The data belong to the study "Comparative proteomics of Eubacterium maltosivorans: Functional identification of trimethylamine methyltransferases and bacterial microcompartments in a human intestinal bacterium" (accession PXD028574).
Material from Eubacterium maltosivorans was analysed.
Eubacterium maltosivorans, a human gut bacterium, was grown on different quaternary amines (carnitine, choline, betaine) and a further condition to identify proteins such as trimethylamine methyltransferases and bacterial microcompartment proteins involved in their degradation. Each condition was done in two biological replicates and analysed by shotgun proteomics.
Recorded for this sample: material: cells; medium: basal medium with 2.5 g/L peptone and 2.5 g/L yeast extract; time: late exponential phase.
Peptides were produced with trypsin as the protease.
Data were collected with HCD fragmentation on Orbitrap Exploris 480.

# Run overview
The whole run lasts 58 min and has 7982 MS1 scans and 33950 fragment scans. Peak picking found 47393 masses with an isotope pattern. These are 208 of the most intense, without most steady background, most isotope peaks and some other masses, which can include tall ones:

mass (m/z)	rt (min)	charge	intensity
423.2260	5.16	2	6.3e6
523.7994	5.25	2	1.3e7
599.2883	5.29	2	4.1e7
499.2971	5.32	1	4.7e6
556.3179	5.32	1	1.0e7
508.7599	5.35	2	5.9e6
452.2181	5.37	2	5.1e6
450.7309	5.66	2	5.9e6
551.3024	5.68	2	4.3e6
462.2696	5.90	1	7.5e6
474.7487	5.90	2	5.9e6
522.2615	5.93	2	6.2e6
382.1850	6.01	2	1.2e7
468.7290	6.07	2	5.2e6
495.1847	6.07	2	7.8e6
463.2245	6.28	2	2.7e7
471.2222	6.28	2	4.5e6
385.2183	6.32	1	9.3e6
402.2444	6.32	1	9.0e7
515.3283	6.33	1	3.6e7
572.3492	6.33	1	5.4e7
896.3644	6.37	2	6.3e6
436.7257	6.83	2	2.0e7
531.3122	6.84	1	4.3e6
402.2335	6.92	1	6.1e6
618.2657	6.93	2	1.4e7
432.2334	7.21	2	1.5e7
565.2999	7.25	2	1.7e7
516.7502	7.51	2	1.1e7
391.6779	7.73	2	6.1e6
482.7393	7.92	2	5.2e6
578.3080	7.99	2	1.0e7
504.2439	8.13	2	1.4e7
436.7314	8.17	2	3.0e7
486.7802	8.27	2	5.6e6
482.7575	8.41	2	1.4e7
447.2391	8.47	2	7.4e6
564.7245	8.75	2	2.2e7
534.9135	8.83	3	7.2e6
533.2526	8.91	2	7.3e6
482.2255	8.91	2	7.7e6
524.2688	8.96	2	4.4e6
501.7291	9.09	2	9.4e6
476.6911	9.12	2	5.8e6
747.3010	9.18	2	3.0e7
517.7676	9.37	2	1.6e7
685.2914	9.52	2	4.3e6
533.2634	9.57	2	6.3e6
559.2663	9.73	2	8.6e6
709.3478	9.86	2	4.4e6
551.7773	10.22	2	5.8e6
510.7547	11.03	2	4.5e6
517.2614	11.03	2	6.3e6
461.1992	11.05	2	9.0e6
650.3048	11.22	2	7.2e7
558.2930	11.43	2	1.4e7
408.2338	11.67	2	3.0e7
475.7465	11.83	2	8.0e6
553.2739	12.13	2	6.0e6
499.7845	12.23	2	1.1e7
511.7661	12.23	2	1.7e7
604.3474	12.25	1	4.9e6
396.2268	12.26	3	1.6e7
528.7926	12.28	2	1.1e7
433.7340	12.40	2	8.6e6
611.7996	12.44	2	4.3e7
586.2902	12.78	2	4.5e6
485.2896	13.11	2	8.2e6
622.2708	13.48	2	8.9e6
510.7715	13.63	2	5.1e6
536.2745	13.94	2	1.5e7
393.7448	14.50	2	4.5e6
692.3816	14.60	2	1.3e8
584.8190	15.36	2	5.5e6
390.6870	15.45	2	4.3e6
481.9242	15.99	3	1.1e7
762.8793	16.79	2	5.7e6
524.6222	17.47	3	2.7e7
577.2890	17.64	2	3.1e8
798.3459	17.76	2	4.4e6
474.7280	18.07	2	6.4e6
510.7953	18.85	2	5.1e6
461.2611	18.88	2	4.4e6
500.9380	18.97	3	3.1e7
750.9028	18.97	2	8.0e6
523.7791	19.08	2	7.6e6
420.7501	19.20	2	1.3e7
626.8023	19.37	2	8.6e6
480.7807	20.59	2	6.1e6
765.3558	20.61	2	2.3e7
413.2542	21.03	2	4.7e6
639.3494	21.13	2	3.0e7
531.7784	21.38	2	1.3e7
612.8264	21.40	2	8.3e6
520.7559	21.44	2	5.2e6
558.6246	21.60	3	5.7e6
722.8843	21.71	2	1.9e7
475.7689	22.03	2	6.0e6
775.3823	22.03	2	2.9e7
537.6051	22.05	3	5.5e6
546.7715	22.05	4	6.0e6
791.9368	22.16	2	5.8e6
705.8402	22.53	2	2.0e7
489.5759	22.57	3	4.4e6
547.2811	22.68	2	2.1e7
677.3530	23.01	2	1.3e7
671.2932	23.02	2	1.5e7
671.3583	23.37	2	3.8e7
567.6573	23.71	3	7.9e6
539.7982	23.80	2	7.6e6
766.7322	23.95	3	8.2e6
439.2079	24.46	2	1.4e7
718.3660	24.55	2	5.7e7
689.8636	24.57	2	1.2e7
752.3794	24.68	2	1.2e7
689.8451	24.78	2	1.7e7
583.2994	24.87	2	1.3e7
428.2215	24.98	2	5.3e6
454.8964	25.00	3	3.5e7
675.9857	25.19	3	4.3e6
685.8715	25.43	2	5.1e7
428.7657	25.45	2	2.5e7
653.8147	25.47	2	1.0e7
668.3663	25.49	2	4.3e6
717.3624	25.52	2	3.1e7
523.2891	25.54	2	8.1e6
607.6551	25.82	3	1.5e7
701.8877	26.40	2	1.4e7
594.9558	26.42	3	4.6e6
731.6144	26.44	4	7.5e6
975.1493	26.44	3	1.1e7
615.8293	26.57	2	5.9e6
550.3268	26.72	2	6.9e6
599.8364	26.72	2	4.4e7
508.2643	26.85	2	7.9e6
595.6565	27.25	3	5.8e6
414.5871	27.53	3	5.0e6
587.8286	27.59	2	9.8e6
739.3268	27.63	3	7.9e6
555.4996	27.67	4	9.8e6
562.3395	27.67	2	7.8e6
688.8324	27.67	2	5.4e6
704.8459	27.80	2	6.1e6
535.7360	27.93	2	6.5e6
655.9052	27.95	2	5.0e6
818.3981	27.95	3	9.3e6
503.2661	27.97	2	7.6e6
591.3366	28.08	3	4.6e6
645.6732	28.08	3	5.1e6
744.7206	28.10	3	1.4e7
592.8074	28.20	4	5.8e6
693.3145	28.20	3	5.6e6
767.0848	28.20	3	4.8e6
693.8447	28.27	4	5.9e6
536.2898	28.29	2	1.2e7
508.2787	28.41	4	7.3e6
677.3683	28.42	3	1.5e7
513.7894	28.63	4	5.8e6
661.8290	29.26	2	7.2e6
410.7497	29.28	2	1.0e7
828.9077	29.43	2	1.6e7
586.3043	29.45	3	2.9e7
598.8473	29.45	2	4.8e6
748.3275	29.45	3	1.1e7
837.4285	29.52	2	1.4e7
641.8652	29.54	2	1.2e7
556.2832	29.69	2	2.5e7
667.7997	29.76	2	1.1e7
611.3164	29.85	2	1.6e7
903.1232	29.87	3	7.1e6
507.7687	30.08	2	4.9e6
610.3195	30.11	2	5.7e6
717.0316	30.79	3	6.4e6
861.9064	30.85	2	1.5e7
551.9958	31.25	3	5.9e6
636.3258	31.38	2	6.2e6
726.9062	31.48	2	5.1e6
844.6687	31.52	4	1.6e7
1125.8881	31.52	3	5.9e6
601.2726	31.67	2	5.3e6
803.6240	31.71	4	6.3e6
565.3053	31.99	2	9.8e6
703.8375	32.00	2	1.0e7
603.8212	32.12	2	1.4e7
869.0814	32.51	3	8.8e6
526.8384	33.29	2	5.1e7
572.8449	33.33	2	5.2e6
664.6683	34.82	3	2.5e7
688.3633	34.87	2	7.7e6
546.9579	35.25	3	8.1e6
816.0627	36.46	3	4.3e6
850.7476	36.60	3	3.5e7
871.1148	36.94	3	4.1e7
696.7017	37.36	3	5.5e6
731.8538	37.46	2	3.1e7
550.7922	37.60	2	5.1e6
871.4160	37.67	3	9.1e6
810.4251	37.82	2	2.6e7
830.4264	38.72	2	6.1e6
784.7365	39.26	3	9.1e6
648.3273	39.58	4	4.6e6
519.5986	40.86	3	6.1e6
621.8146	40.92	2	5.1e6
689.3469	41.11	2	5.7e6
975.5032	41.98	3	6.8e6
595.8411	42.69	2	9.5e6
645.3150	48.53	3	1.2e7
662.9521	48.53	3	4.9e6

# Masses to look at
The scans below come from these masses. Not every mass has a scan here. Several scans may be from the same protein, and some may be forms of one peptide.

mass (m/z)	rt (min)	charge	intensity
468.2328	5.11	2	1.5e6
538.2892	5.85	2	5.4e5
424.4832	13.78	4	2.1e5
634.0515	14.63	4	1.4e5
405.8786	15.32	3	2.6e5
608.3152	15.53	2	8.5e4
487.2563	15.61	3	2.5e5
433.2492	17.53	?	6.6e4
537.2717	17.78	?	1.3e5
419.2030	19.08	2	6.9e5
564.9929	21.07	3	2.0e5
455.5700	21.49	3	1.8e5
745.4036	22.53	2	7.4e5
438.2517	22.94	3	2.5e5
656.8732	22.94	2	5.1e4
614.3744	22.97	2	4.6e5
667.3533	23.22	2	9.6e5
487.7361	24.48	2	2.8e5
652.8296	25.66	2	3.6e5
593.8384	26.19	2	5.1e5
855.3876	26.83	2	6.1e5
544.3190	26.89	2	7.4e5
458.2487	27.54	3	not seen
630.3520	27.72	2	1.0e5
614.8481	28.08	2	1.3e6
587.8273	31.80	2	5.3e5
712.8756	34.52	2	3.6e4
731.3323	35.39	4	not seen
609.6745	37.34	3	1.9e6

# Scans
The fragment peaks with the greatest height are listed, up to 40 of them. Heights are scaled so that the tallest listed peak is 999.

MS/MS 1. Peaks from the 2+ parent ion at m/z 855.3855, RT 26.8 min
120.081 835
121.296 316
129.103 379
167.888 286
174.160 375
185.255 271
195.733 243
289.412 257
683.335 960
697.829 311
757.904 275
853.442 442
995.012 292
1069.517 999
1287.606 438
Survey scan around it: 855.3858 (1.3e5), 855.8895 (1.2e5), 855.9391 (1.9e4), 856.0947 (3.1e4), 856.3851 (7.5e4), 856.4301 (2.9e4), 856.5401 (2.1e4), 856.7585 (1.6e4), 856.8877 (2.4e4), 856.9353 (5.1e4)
Peptide call: TSFSSMSEAVGSYTAGK
Confidence: very likely, 90%
Annotation:
m/z 683.335: y7
m/z 853.442: y9
m/z 1069.517: y11
m/z 1287.606: y13
m/z 129.103: y1-H2O
m/z 120.081: immonium F

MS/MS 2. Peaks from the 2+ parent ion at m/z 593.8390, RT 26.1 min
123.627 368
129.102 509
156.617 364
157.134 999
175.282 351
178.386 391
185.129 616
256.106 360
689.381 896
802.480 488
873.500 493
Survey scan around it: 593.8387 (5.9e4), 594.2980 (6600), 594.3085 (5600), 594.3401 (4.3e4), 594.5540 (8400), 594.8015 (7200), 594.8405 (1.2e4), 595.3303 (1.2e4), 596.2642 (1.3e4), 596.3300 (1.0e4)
Peptide call: ALEALSAELAAK
Confidence: very likely, 90%
Annotation:
m/z 689.381: y7
m/z 802.480: y8
m/z 873.500: y9
m/z 185.129: b2
m/z 129.102: y1-H2O
m/z 157.134: a2

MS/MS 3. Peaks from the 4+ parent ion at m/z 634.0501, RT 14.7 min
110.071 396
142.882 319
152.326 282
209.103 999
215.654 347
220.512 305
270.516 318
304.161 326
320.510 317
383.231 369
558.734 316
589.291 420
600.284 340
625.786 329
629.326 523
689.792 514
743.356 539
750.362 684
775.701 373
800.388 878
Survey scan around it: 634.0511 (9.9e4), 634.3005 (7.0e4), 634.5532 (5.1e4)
Peptide call: AHTEESIHESGAEVQKGNPVEER
Confidence: very likely, 90%
Annotation:
m/z 304.161: y2
m/z 629.326: y5
m/z 743.356: y6
m/z 800.388: y7
m/z 750.362: y14^2
m/z 589.291: y16^3
m/z 775.701: y21^3
m/z 209.103: b2
m/z 689.792: b13^2
m/z 110.071: immonium H

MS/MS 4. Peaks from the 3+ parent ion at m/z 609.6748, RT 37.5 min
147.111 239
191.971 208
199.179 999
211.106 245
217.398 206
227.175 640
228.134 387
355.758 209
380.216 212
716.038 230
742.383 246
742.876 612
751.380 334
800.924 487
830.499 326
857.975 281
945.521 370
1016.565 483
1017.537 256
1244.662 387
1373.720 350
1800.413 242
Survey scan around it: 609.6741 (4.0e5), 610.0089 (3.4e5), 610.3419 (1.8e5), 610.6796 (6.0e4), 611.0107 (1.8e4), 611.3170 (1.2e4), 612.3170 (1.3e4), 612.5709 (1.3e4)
Peptide call: ILVQEEVADELAEKLK
Confidence: near certain, 99%
Annotation:
m/z 147.111: y1
m/z 830.499: y7
m/z 945.521: y8
m/z 1016.565: y9
m/z 1244.662: y11
m/z 1373.720: y12
m/z 751.380: y13^2
m/z 800.924: y14^2
m/z 227.175: b2
m/z 742.383: y13-H2O^2
m/z 742.876: y13-NH3^2
m/z 199.179: a2
m/z 228.134: int. VQ

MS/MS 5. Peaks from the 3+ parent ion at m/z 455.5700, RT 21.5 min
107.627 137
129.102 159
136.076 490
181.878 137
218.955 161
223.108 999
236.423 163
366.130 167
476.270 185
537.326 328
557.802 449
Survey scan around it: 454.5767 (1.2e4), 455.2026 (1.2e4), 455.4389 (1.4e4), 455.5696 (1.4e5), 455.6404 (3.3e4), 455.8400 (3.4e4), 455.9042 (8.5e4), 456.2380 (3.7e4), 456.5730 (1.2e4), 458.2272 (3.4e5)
Peptide call: SYYSDLVHRPK
Confidence: very likely, 90%
Annotation:
m/z 537.326: y4
m/z 476.270: y8^2
m/z 557.802: y9^2
m/z 129.102: y1-H2O
m/z 223.108: a2
m/z 366.130: int. YSD
m/z 136.076: immonium Y

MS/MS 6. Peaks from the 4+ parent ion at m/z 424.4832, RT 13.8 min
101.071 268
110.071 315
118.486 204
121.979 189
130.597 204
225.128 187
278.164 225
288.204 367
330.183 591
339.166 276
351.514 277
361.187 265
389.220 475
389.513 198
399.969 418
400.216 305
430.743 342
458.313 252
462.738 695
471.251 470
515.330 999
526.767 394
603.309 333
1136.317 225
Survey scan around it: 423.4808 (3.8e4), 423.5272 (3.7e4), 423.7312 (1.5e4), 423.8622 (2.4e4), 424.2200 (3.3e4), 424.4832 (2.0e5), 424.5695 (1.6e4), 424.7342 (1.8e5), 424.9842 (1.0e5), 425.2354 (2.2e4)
Peptide call: HKKPSQAM[+15.9949]QQGGIIR
Confidence: very likely, 90%
Annotation:
m/z 288.204: y2
m/z 515.330: y5
m/z 389.220: b7^2
m/z 462.738: b8^2
m/z 526.767: b9^2
m/z 351.514: b9^3
m/z 101.071: immonium Q
m/z 110.071: immonium H

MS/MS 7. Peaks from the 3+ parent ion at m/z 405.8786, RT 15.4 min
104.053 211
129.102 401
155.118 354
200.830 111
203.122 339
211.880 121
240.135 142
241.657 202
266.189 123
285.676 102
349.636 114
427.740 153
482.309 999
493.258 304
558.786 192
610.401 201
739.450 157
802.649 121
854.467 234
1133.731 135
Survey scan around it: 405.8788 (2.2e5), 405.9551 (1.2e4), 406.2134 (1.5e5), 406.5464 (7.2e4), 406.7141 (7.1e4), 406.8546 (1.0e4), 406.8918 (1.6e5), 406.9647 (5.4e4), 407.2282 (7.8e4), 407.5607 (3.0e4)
Peptide call: VMMDEKPPLR
Confidence: near certain, 99%
Annotation:
m/z 482.309: y4
m/z 241.657: y4^2
m/z 610.401: y5
m/z 739.450: y6
m/z 854.467: y7
m/z 427.740: y7^2
m/z 493.258: y8^2
m/z 558.786: y9^2
m/z 203.122: a2
m/z 104.053: immonium M

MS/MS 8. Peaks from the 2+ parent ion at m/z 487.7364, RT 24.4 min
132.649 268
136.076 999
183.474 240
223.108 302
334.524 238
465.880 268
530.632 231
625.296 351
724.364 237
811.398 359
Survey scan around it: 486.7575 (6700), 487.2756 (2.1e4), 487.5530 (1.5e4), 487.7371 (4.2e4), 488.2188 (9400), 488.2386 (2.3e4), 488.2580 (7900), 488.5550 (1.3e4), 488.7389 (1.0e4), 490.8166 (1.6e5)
Peptide call: YSVMEFAK
Confidence: very likely, 90%
Annotation:
m/z 625.296: y5
m/z 724.364: y6
m/z 811.398: y7
m/z 223.108: a2
m/z 136.076: immonium Y

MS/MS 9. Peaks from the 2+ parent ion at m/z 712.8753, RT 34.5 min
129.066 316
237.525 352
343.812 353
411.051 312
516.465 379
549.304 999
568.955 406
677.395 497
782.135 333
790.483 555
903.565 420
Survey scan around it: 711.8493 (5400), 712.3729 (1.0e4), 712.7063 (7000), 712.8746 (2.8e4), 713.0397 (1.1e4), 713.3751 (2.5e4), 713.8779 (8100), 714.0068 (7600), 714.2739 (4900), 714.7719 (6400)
Peptide call: GADDYLIKPFSAK
Confidence: very likely, 90%
Annotation:
m/z 549.304: y5
m/z 677.395: y6
m/z 790.483: y7
m/z 903.565: y8
m/z 129.066: b2

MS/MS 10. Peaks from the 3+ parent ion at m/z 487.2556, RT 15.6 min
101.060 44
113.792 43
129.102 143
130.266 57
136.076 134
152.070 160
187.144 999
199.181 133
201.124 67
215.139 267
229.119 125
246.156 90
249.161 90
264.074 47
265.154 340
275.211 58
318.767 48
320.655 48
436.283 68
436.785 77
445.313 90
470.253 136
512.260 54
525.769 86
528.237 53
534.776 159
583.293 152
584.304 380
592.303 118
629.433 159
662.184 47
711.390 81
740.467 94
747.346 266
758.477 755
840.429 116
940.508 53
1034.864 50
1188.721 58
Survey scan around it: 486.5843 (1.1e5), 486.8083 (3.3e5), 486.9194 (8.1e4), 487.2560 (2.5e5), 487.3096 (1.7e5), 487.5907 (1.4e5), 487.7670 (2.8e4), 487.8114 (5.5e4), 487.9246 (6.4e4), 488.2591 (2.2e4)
Peptide call: no reliable match

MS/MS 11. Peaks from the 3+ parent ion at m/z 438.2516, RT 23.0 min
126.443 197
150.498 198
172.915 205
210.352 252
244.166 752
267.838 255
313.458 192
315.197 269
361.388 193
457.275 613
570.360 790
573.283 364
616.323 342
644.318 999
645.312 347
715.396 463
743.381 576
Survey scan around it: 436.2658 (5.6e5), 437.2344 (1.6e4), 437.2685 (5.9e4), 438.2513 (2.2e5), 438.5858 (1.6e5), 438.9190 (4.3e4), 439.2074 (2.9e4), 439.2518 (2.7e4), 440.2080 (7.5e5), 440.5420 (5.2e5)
Peptide call: RMEVGAVIAAAPK
Confidence: near certain, 99%
Annotation:
m/z 244.166: y2
m/z 315.197: y3
m/z 457.275: y5
m/z 570.360: y6
m/z 573.283: b5
m/z 644.318: b6
m/z 743.381: b7
m/z 616.323: a6
m/z 715.396: a7

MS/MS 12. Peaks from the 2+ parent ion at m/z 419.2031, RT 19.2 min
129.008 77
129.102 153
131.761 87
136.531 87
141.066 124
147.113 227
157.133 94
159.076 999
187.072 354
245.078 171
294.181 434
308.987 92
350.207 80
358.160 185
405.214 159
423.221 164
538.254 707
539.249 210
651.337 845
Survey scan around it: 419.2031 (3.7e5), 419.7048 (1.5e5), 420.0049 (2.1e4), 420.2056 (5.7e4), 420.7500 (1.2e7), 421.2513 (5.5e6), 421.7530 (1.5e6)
Peptide call: DALDEFK
Confidence: near certain, 99%
Annotation:
m/z 147.113: y1
m/z 294.181: y2
m/z 423.221: y3
m/z 538.254: y4
m/z 651.337: y5
m/z 187.072: b2
m/z 129.102: y1-H2O
m/z 405.214: y3-H2O
m/z 159.076: a2
m/z 245.078: int. DE
m/z 358.160: int. LDE

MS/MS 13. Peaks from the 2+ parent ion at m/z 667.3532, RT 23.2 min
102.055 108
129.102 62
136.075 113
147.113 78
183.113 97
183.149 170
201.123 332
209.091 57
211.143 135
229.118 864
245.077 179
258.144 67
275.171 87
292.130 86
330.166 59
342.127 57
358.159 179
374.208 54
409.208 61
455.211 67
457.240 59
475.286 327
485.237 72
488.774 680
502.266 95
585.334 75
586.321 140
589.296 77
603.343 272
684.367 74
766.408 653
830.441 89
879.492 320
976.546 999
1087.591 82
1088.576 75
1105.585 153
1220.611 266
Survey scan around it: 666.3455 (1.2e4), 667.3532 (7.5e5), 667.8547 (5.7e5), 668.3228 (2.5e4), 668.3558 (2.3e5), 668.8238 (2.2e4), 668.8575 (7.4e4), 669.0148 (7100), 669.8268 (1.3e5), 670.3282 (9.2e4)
Peptide call: IDEPLYQSLQK
Confidence: near certain, 99%
Annotation:
m/z 147.113: y1
m/z 275.171: y2
m/z 475.286: y4
m/z 603.343: y5
m/z 766.408: y6
m/z 879.492: y7
m/z 976.546: y8
m/z 488.774: y8^2
m/z 1105.585: y9
m/z 1220.611: y10
m/z 229.118: b2
m/z 358.159: b3
m/z 455.211: b4
m/z 129.102: y1-H2O
m/z 258.144: y2-NH3
m/z 585.334: y5-H2O
m/z 586.321: y5-NH3
m/z 201.123: a2
m/z 330.166: a3
m/z 183.149: int. PL-CO
m/z 211.143: int. PL
m/z 245.077: int. DE
m/z 292.130: int. YQ
m/z 342.127: int. DEP
m/z 374.208: int. PLY
m/z 457.240: int. QSLQ
m/z 502.266: int. PLYQ
m/z 589.296: int. PLYQS
m/z 102.055: immonium E
m/z 136.075: immonium Y

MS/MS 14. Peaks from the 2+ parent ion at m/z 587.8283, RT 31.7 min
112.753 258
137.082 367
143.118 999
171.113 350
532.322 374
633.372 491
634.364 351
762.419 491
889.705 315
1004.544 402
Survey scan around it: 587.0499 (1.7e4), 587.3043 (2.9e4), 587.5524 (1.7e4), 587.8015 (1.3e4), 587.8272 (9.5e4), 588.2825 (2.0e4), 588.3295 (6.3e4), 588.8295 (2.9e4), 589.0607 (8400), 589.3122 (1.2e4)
Peptide call: GIELETPFIR
Confidence: very likely, 90%
Annotation:
m/z 532.322: y4
m/z 633.372: y5
m/z 762.419: y6
m/z 1004.544: y8
m/z 171.113: b2
m/z 143.118: a2

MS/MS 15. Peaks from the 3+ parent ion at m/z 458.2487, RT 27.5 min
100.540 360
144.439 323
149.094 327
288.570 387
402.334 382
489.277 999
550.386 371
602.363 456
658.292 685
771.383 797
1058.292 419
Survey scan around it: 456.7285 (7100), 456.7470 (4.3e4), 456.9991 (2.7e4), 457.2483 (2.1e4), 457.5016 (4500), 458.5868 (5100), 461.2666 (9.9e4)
Peptide call: WRGEEILNLSR
Confidence: very likely, 90%
Annotation:
m/z 489.277: y4
m/z 602.363: y5
m/z 658.292: b5
m/z 771.383: b6

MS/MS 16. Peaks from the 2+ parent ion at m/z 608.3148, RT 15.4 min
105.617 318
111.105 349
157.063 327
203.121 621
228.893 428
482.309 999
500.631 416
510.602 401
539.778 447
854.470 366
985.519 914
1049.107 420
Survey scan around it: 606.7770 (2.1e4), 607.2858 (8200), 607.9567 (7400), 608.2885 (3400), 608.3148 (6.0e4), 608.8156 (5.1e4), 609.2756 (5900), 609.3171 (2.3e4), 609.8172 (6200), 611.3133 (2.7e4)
Peptide call: VMMDEKPPLR
Confidence: very likely, 90%
Annotation:
m/z 482.309: y4
m/z 854.470: y7
m/z 985.519: y8
m/z 203.121: a2

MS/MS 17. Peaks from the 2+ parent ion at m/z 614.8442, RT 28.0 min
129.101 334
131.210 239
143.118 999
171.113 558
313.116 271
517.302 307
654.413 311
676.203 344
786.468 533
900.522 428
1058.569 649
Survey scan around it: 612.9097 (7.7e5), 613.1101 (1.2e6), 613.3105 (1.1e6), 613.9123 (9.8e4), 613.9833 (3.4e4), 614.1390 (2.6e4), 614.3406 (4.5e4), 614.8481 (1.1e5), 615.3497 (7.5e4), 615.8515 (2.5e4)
Peptide call: AVSANGLVDALAK
Confidence: very likely, 90%
Annotation:
m/z 517.302: y5
m/z 786.468: y8
m/z 900.522: y9
m/z 1058.569: y11
m/z 171.113: b2
m/z 129.101: y1-H2O
m/z 143.118: a2

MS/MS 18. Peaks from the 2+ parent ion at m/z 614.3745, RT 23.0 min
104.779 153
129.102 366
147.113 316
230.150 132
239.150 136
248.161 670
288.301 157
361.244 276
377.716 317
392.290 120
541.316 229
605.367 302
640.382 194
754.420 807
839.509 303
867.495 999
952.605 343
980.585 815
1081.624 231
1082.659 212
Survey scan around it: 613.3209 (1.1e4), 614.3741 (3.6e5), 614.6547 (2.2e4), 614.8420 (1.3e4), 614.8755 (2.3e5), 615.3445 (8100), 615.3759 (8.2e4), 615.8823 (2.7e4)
Peptide call: VRVEGVNILTK
Confidence: near certain, 99%
Annotation:
m/z 147.113: y1
m/z 248.161: y2
m/z 361.244: y3
m/z 541.316: b5
m/z 640.382: b6
m/z 754.420: b7
m/z 377.716: b7^2
m/z 867.495: b8
m/z 980.585: b9
m/z 1081.624: b10
m/z 129.102: y1-H2O
m/z 230.150: y2-H2O
m/z 239.150: b2-NH3
m/z 839.509: a8
m/z 605.367: prec-H2O^2

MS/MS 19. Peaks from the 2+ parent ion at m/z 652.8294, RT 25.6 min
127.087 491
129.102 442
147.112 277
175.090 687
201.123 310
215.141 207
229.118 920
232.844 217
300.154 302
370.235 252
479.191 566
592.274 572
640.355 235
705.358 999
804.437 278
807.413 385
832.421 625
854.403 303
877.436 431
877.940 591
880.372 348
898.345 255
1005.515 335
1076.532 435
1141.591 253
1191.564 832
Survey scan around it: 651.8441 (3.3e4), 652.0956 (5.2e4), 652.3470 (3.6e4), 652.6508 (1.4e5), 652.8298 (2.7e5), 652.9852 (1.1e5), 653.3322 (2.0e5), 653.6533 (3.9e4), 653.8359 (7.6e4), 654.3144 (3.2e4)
Peptide call: IDASNVLLNCDK
Confidence: near certain, 99%
Annotation:
m/z 147.112: y1
m/z 479.191: y4
m/z 592.274: y5
m/z 705.358: y6
m/z 804.437: y7
m/z 1005.515: y9
m/z 1076.532: y10
m/z 1191.564: y11
m/z 229.118: b2
m/z 300.154: b3
m/z 129.102: y1-H2O
m/z 201.123: a2

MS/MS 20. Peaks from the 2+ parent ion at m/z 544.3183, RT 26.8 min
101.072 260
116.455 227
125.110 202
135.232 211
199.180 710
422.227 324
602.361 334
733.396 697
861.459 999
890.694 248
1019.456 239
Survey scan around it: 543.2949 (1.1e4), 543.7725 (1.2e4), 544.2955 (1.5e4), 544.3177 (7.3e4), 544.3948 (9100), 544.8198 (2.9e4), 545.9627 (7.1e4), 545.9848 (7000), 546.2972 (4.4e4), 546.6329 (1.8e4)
Peptide call: LIQMINSLR
Confidence: very likely, 90%
Annotation:
m/z 602.361: y5
m/z 733.396: y6
m/z 861.459: y7
m/z 422.227: y7-H2O^2
m/z 199.180: a2
m/z 101.072: immonium Q

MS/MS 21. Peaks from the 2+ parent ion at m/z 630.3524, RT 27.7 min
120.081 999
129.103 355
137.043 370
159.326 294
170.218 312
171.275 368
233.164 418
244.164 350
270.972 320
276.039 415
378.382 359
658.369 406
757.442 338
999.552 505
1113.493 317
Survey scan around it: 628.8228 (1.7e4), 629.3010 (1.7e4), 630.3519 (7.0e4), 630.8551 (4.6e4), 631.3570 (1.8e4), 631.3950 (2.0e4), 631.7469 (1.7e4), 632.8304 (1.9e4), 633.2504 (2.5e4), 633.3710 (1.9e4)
Peptide call: FLNQVLDVSPK
Confidence: very likely, 90%
Annotation:
m/z 244.164: y2
m/z 658.369: y6
m/z 757.442: y7
m/z 999.552: y9
m/z 129.103: y1-H2O
m/z 233.164: a2
m/z 120.081: immonium F

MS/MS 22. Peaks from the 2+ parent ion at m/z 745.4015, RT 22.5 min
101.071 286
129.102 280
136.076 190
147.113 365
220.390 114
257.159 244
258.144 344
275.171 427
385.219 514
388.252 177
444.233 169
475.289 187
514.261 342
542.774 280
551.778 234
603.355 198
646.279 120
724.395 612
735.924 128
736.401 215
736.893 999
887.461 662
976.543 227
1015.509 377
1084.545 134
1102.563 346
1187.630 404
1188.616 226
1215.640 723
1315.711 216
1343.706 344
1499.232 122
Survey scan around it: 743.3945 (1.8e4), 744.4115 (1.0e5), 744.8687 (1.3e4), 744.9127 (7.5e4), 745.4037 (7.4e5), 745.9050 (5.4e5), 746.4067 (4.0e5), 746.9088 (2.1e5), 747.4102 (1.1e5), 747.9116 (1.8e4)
Relative to scan 13, this peptide measures about 156.10 Da heavier. The peaks in common include scan 13's y1, y2, y4, y5 and y8. Moved by the same mass: scan 13's b2 to 385.219 (b3 here), b3 to 514.261 (b4 here).
Peptide call: RIDEPLYQSLQK
Confidence: near certain, 99%
Annotation:
m/z 147.113: y1
m/z 275.171: y2
m/z 388.252: y3
m/z 475.289: y4
m/z 603.355: y5
m/z 976.543: y8
m/z 385.219: b3
m/z 514.261: b4
m/z 724.395: b6
m/z 887.461: b7
m/z 444.233: b7^2
m/z 1015.509: b8
m/z 1102.563: b9
m/z 551.778: b9^2
m/z 1215.640: b10
m/z 1343.706: b11
m/z 129.102: y1-H2O
m/z 257.159: y2-H2O
m/z 258.144: y2-NH3
m/z 1315.711: y11-H2O
m/z 1084.545: b9-H2O
m/z 542.774: b9-H2O^2
m/z 736.401: prec-H2O^2
m/z 736.893: prec-NH3^2
m/z 101.071: immonium Q
m/z 136.076: immonium Y

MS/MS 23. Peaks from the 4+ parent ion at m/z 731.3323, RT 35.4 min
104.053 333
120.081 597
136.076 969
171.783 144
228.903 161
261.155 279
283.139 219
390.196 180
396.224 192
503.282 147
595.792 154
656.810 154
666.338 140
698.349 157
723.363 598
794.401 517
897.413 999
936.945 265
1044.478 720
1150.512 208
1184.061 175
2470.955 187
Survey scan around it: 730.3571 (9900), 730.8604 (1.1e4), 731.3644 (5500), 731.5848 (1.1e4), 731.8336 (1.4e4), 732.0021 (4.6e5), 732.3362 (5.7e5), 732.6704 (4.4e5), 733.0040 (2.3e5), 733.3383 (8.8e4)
Peptide call: none found
Part of the spectrum fits: SAYPGQITSNMFCAGYLEGGK, 3+, precursor 732.00. Ions: y3 261.155, y4 390.196, y5 503.282, y7 723.363, y8 794.401, y9 897.413, y10 1044.478, b11 1150.512

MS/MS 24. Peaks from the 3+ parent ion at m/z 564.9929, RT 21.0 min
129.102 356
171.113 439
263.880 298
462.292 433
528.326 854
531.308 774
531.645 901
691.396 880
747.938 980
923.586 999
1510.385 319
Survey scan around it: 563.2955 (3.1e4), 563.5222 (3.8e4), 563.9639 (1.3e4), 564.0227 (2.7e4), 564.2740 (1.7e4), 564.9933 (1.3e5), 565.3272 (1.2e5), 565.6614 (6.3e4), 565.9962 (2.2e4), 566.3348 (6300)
Peptide call: TPIEDTLPGKLPQRK
Confidence: very likely, 90%
Annotation:
m/z 528.326: y4
m/z 923.586: y8
m/z 462.292: y8^2
m/z 691.396: y12^2
m/z 747.938: y13^2
m/z 531.308: y14^3
m/z 129.102: y1-H2O
m/z 171.113: a2
m/z 531.645: y14^3 M+1

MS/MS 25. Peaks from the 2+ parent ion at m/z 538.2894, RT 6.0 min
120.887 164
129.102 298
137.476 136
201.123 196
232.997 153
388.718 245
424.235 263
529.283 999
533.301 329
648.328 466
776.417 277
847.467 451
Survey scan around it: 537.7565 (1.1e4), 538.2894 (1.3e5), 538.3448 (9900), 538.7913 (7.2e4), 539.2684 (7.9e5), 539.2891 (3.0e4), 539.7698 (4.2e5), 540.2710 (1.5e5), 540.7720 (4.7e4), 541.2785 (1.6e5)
Peptide call: EVAKDLSSAR
Confidence: very likely, 90%
Annotation:
m/z 533.301: y5
m/z 648.328: y6
m/z 776.417: y7
m/z 388.718: y7^2
m/z 847.467: y8
m/z 424.235: y8^2
m/z 201.123: a2
m/z 529.283: prec-H2O^2

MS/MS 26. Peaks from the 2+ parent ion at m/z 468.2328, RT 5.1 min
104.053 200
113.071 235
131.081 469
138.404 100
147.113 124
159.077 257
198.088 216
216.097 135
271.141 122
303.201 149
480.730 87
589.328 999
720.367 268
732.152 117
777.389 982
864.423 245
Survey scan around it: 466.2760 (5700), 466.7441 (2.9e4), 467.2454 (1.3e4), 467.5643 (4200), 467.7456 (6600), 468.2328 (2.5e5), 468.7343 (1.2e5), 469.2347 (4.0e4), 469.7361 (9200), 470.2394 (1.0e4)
Peptide call: ASGMGTQGVK
Confidence: near certain, 99%
Annotation:
m/z 147.113: y1
m/z 303.201: y3
m/z 589.328: y6
m/z 720.367: y7
m/z 777.389: y8
m/z 864.423: y9
m/z 159.077: b2
m/z 216.097: b3
m/z 198.088: b3-H2O
m/z 131.081: a2
m/z 104.053: immonium M

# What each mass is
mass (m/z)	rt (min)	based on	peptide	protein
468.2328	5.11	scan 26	ASGMGTQGVK	NADP-dependent glyceraldehyde-3-phosphate dehydrogenase (A0A4P9C3U5)
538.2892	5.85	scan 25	EVAKDLSSAR	NADP-dependent glyceraldehyde-3-phosphate dehydrogenase (A0A4P9C3U5)
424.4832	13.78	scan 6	HKKPSQAM[+15.9949]QQGGIIR	rplX
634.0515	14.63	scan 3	AHTEESIHESGAEVQKGNPVEER	Phosphoribosylformylglycinamidine synthase (A0A4P9C7C1)
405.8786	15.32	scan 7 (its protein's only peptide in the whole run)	VMMDEKPPLR	pheS (rests on one peptide)
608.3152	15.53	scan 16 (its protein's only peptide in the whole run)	VMMDEKPPLR	pheS (rests on one peptide)
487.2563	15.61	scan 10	unassigned	-
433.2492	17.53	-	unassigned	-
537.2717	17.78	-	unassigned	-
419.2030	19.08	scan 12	DALDEFK	GatB/YqeY domain-containing protein (A0A4P9CDS7)
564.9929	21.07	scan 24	TPIEDTLPGKLPQRK	Phosphoribosylformylglycinamidine synthase (A0A4P9C7C1)
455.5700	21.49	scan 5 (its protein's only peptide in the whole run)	SYYSDLVHRPK	pap (rests on one peptide)
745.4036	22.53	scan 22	RIDEPLYQSLQK	Uncharacterized protein (A0A4P9CD32)
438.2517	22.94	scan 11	RMEVGAVIAAAPK	Phosphoribosylformylglycinamidine synthase (A0A4P9C7C1)
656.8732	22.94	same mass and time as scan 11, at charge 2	RMEVGAVIAAAPK	Phosphoribosylformylglycinamidine synthase (A0A4P9C7C1)
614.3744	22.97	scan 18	VRVEGVNILTK	rplX
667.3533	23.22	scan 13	IDEPLYQSLQK	Uncharacterized protein (A0A4P9CD32)
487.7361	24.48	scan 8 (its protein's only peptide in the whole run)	YSVMEFAK	sn-glycerol-1-phosphate dehydrogenase (A0A4P9C9Y8) (rests on one peptide)
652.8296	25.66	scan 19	IDASNVLLNCDK	rplX
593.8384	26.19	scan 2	ALEALSAELAAK	GntR family transcriptional regulator (A0A4P9C8E7)
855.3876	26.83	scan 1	TSFSSMSEAVGSYTAGK	ilvD
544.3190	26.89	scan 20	LIQMINSLR	GntR family transcriptional regulator (A0A4P9C8E7)
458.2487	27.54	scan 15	WRGEEILNLSR	Phosphoribosylformylglycinamidine synthase (A0A4P9C7C1)
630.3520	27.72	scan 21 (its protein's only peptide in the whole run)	FLNQVLDVSPK	Metal-dependent transcriptional regulator (A0A4P9CFM3) (rests on one peptide)
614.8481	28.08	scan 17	AVSANGLVDALAK	Phosphoribosylformylglycinamidine synthase (A0A4P9C7C1)
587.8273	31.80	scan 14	GIELETPFIR	aspS
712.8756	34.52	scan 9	GADDYLIKPFSAK	Stage 0 sporulation protein A homolog (A0A4P9C3X5)
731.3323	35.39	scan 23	unassigned	-
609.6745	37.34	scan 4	ILVQEEVADELAEKLK	NADP-dependent glyceraldehyde-3-phosphate dehydrogenase (A0A4P9C3U5)

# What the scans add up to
- Scans 2 and 20: 2 peptides of GntR family transcriptional regulator (CPZ25_010585, A0A4P9C8E7). These scans cover residues 99-110 and 159-167 of its 226 residues.
- Scans 3, 11, 15, 17 and 24: 5 peptides of Phosphoribosylformylglycinamidine synthase (CPZ25_008265, A0A4P9C7C1). These scans cover residues 369-383, 418-430, 465-487, 591-601 and 858-870 of its 1237 residues.
- Scans 4, 25 and 26: 3 peptides of NADP-dependent glyceraldehyde-3-phosphate dehydrogenase (CPZ25_001000, A0A4P9C3U5). These scans cover residues 104-113, 305-320 and 464-473 of its 493 residues.
- Scans 6, 18 and 19: 3 peptides of Large ribosomal subunit protein uL24 (rplX, A0A4P9C847). These scans cover residues 37-62 and 67-78 of its 108 residues.
- Scans 13 and 22: 2 peptides of Uncharacterized protein (CPZ25_000150, A0A4P9CD32). These scans cover residues 38-49 of its 101 residues.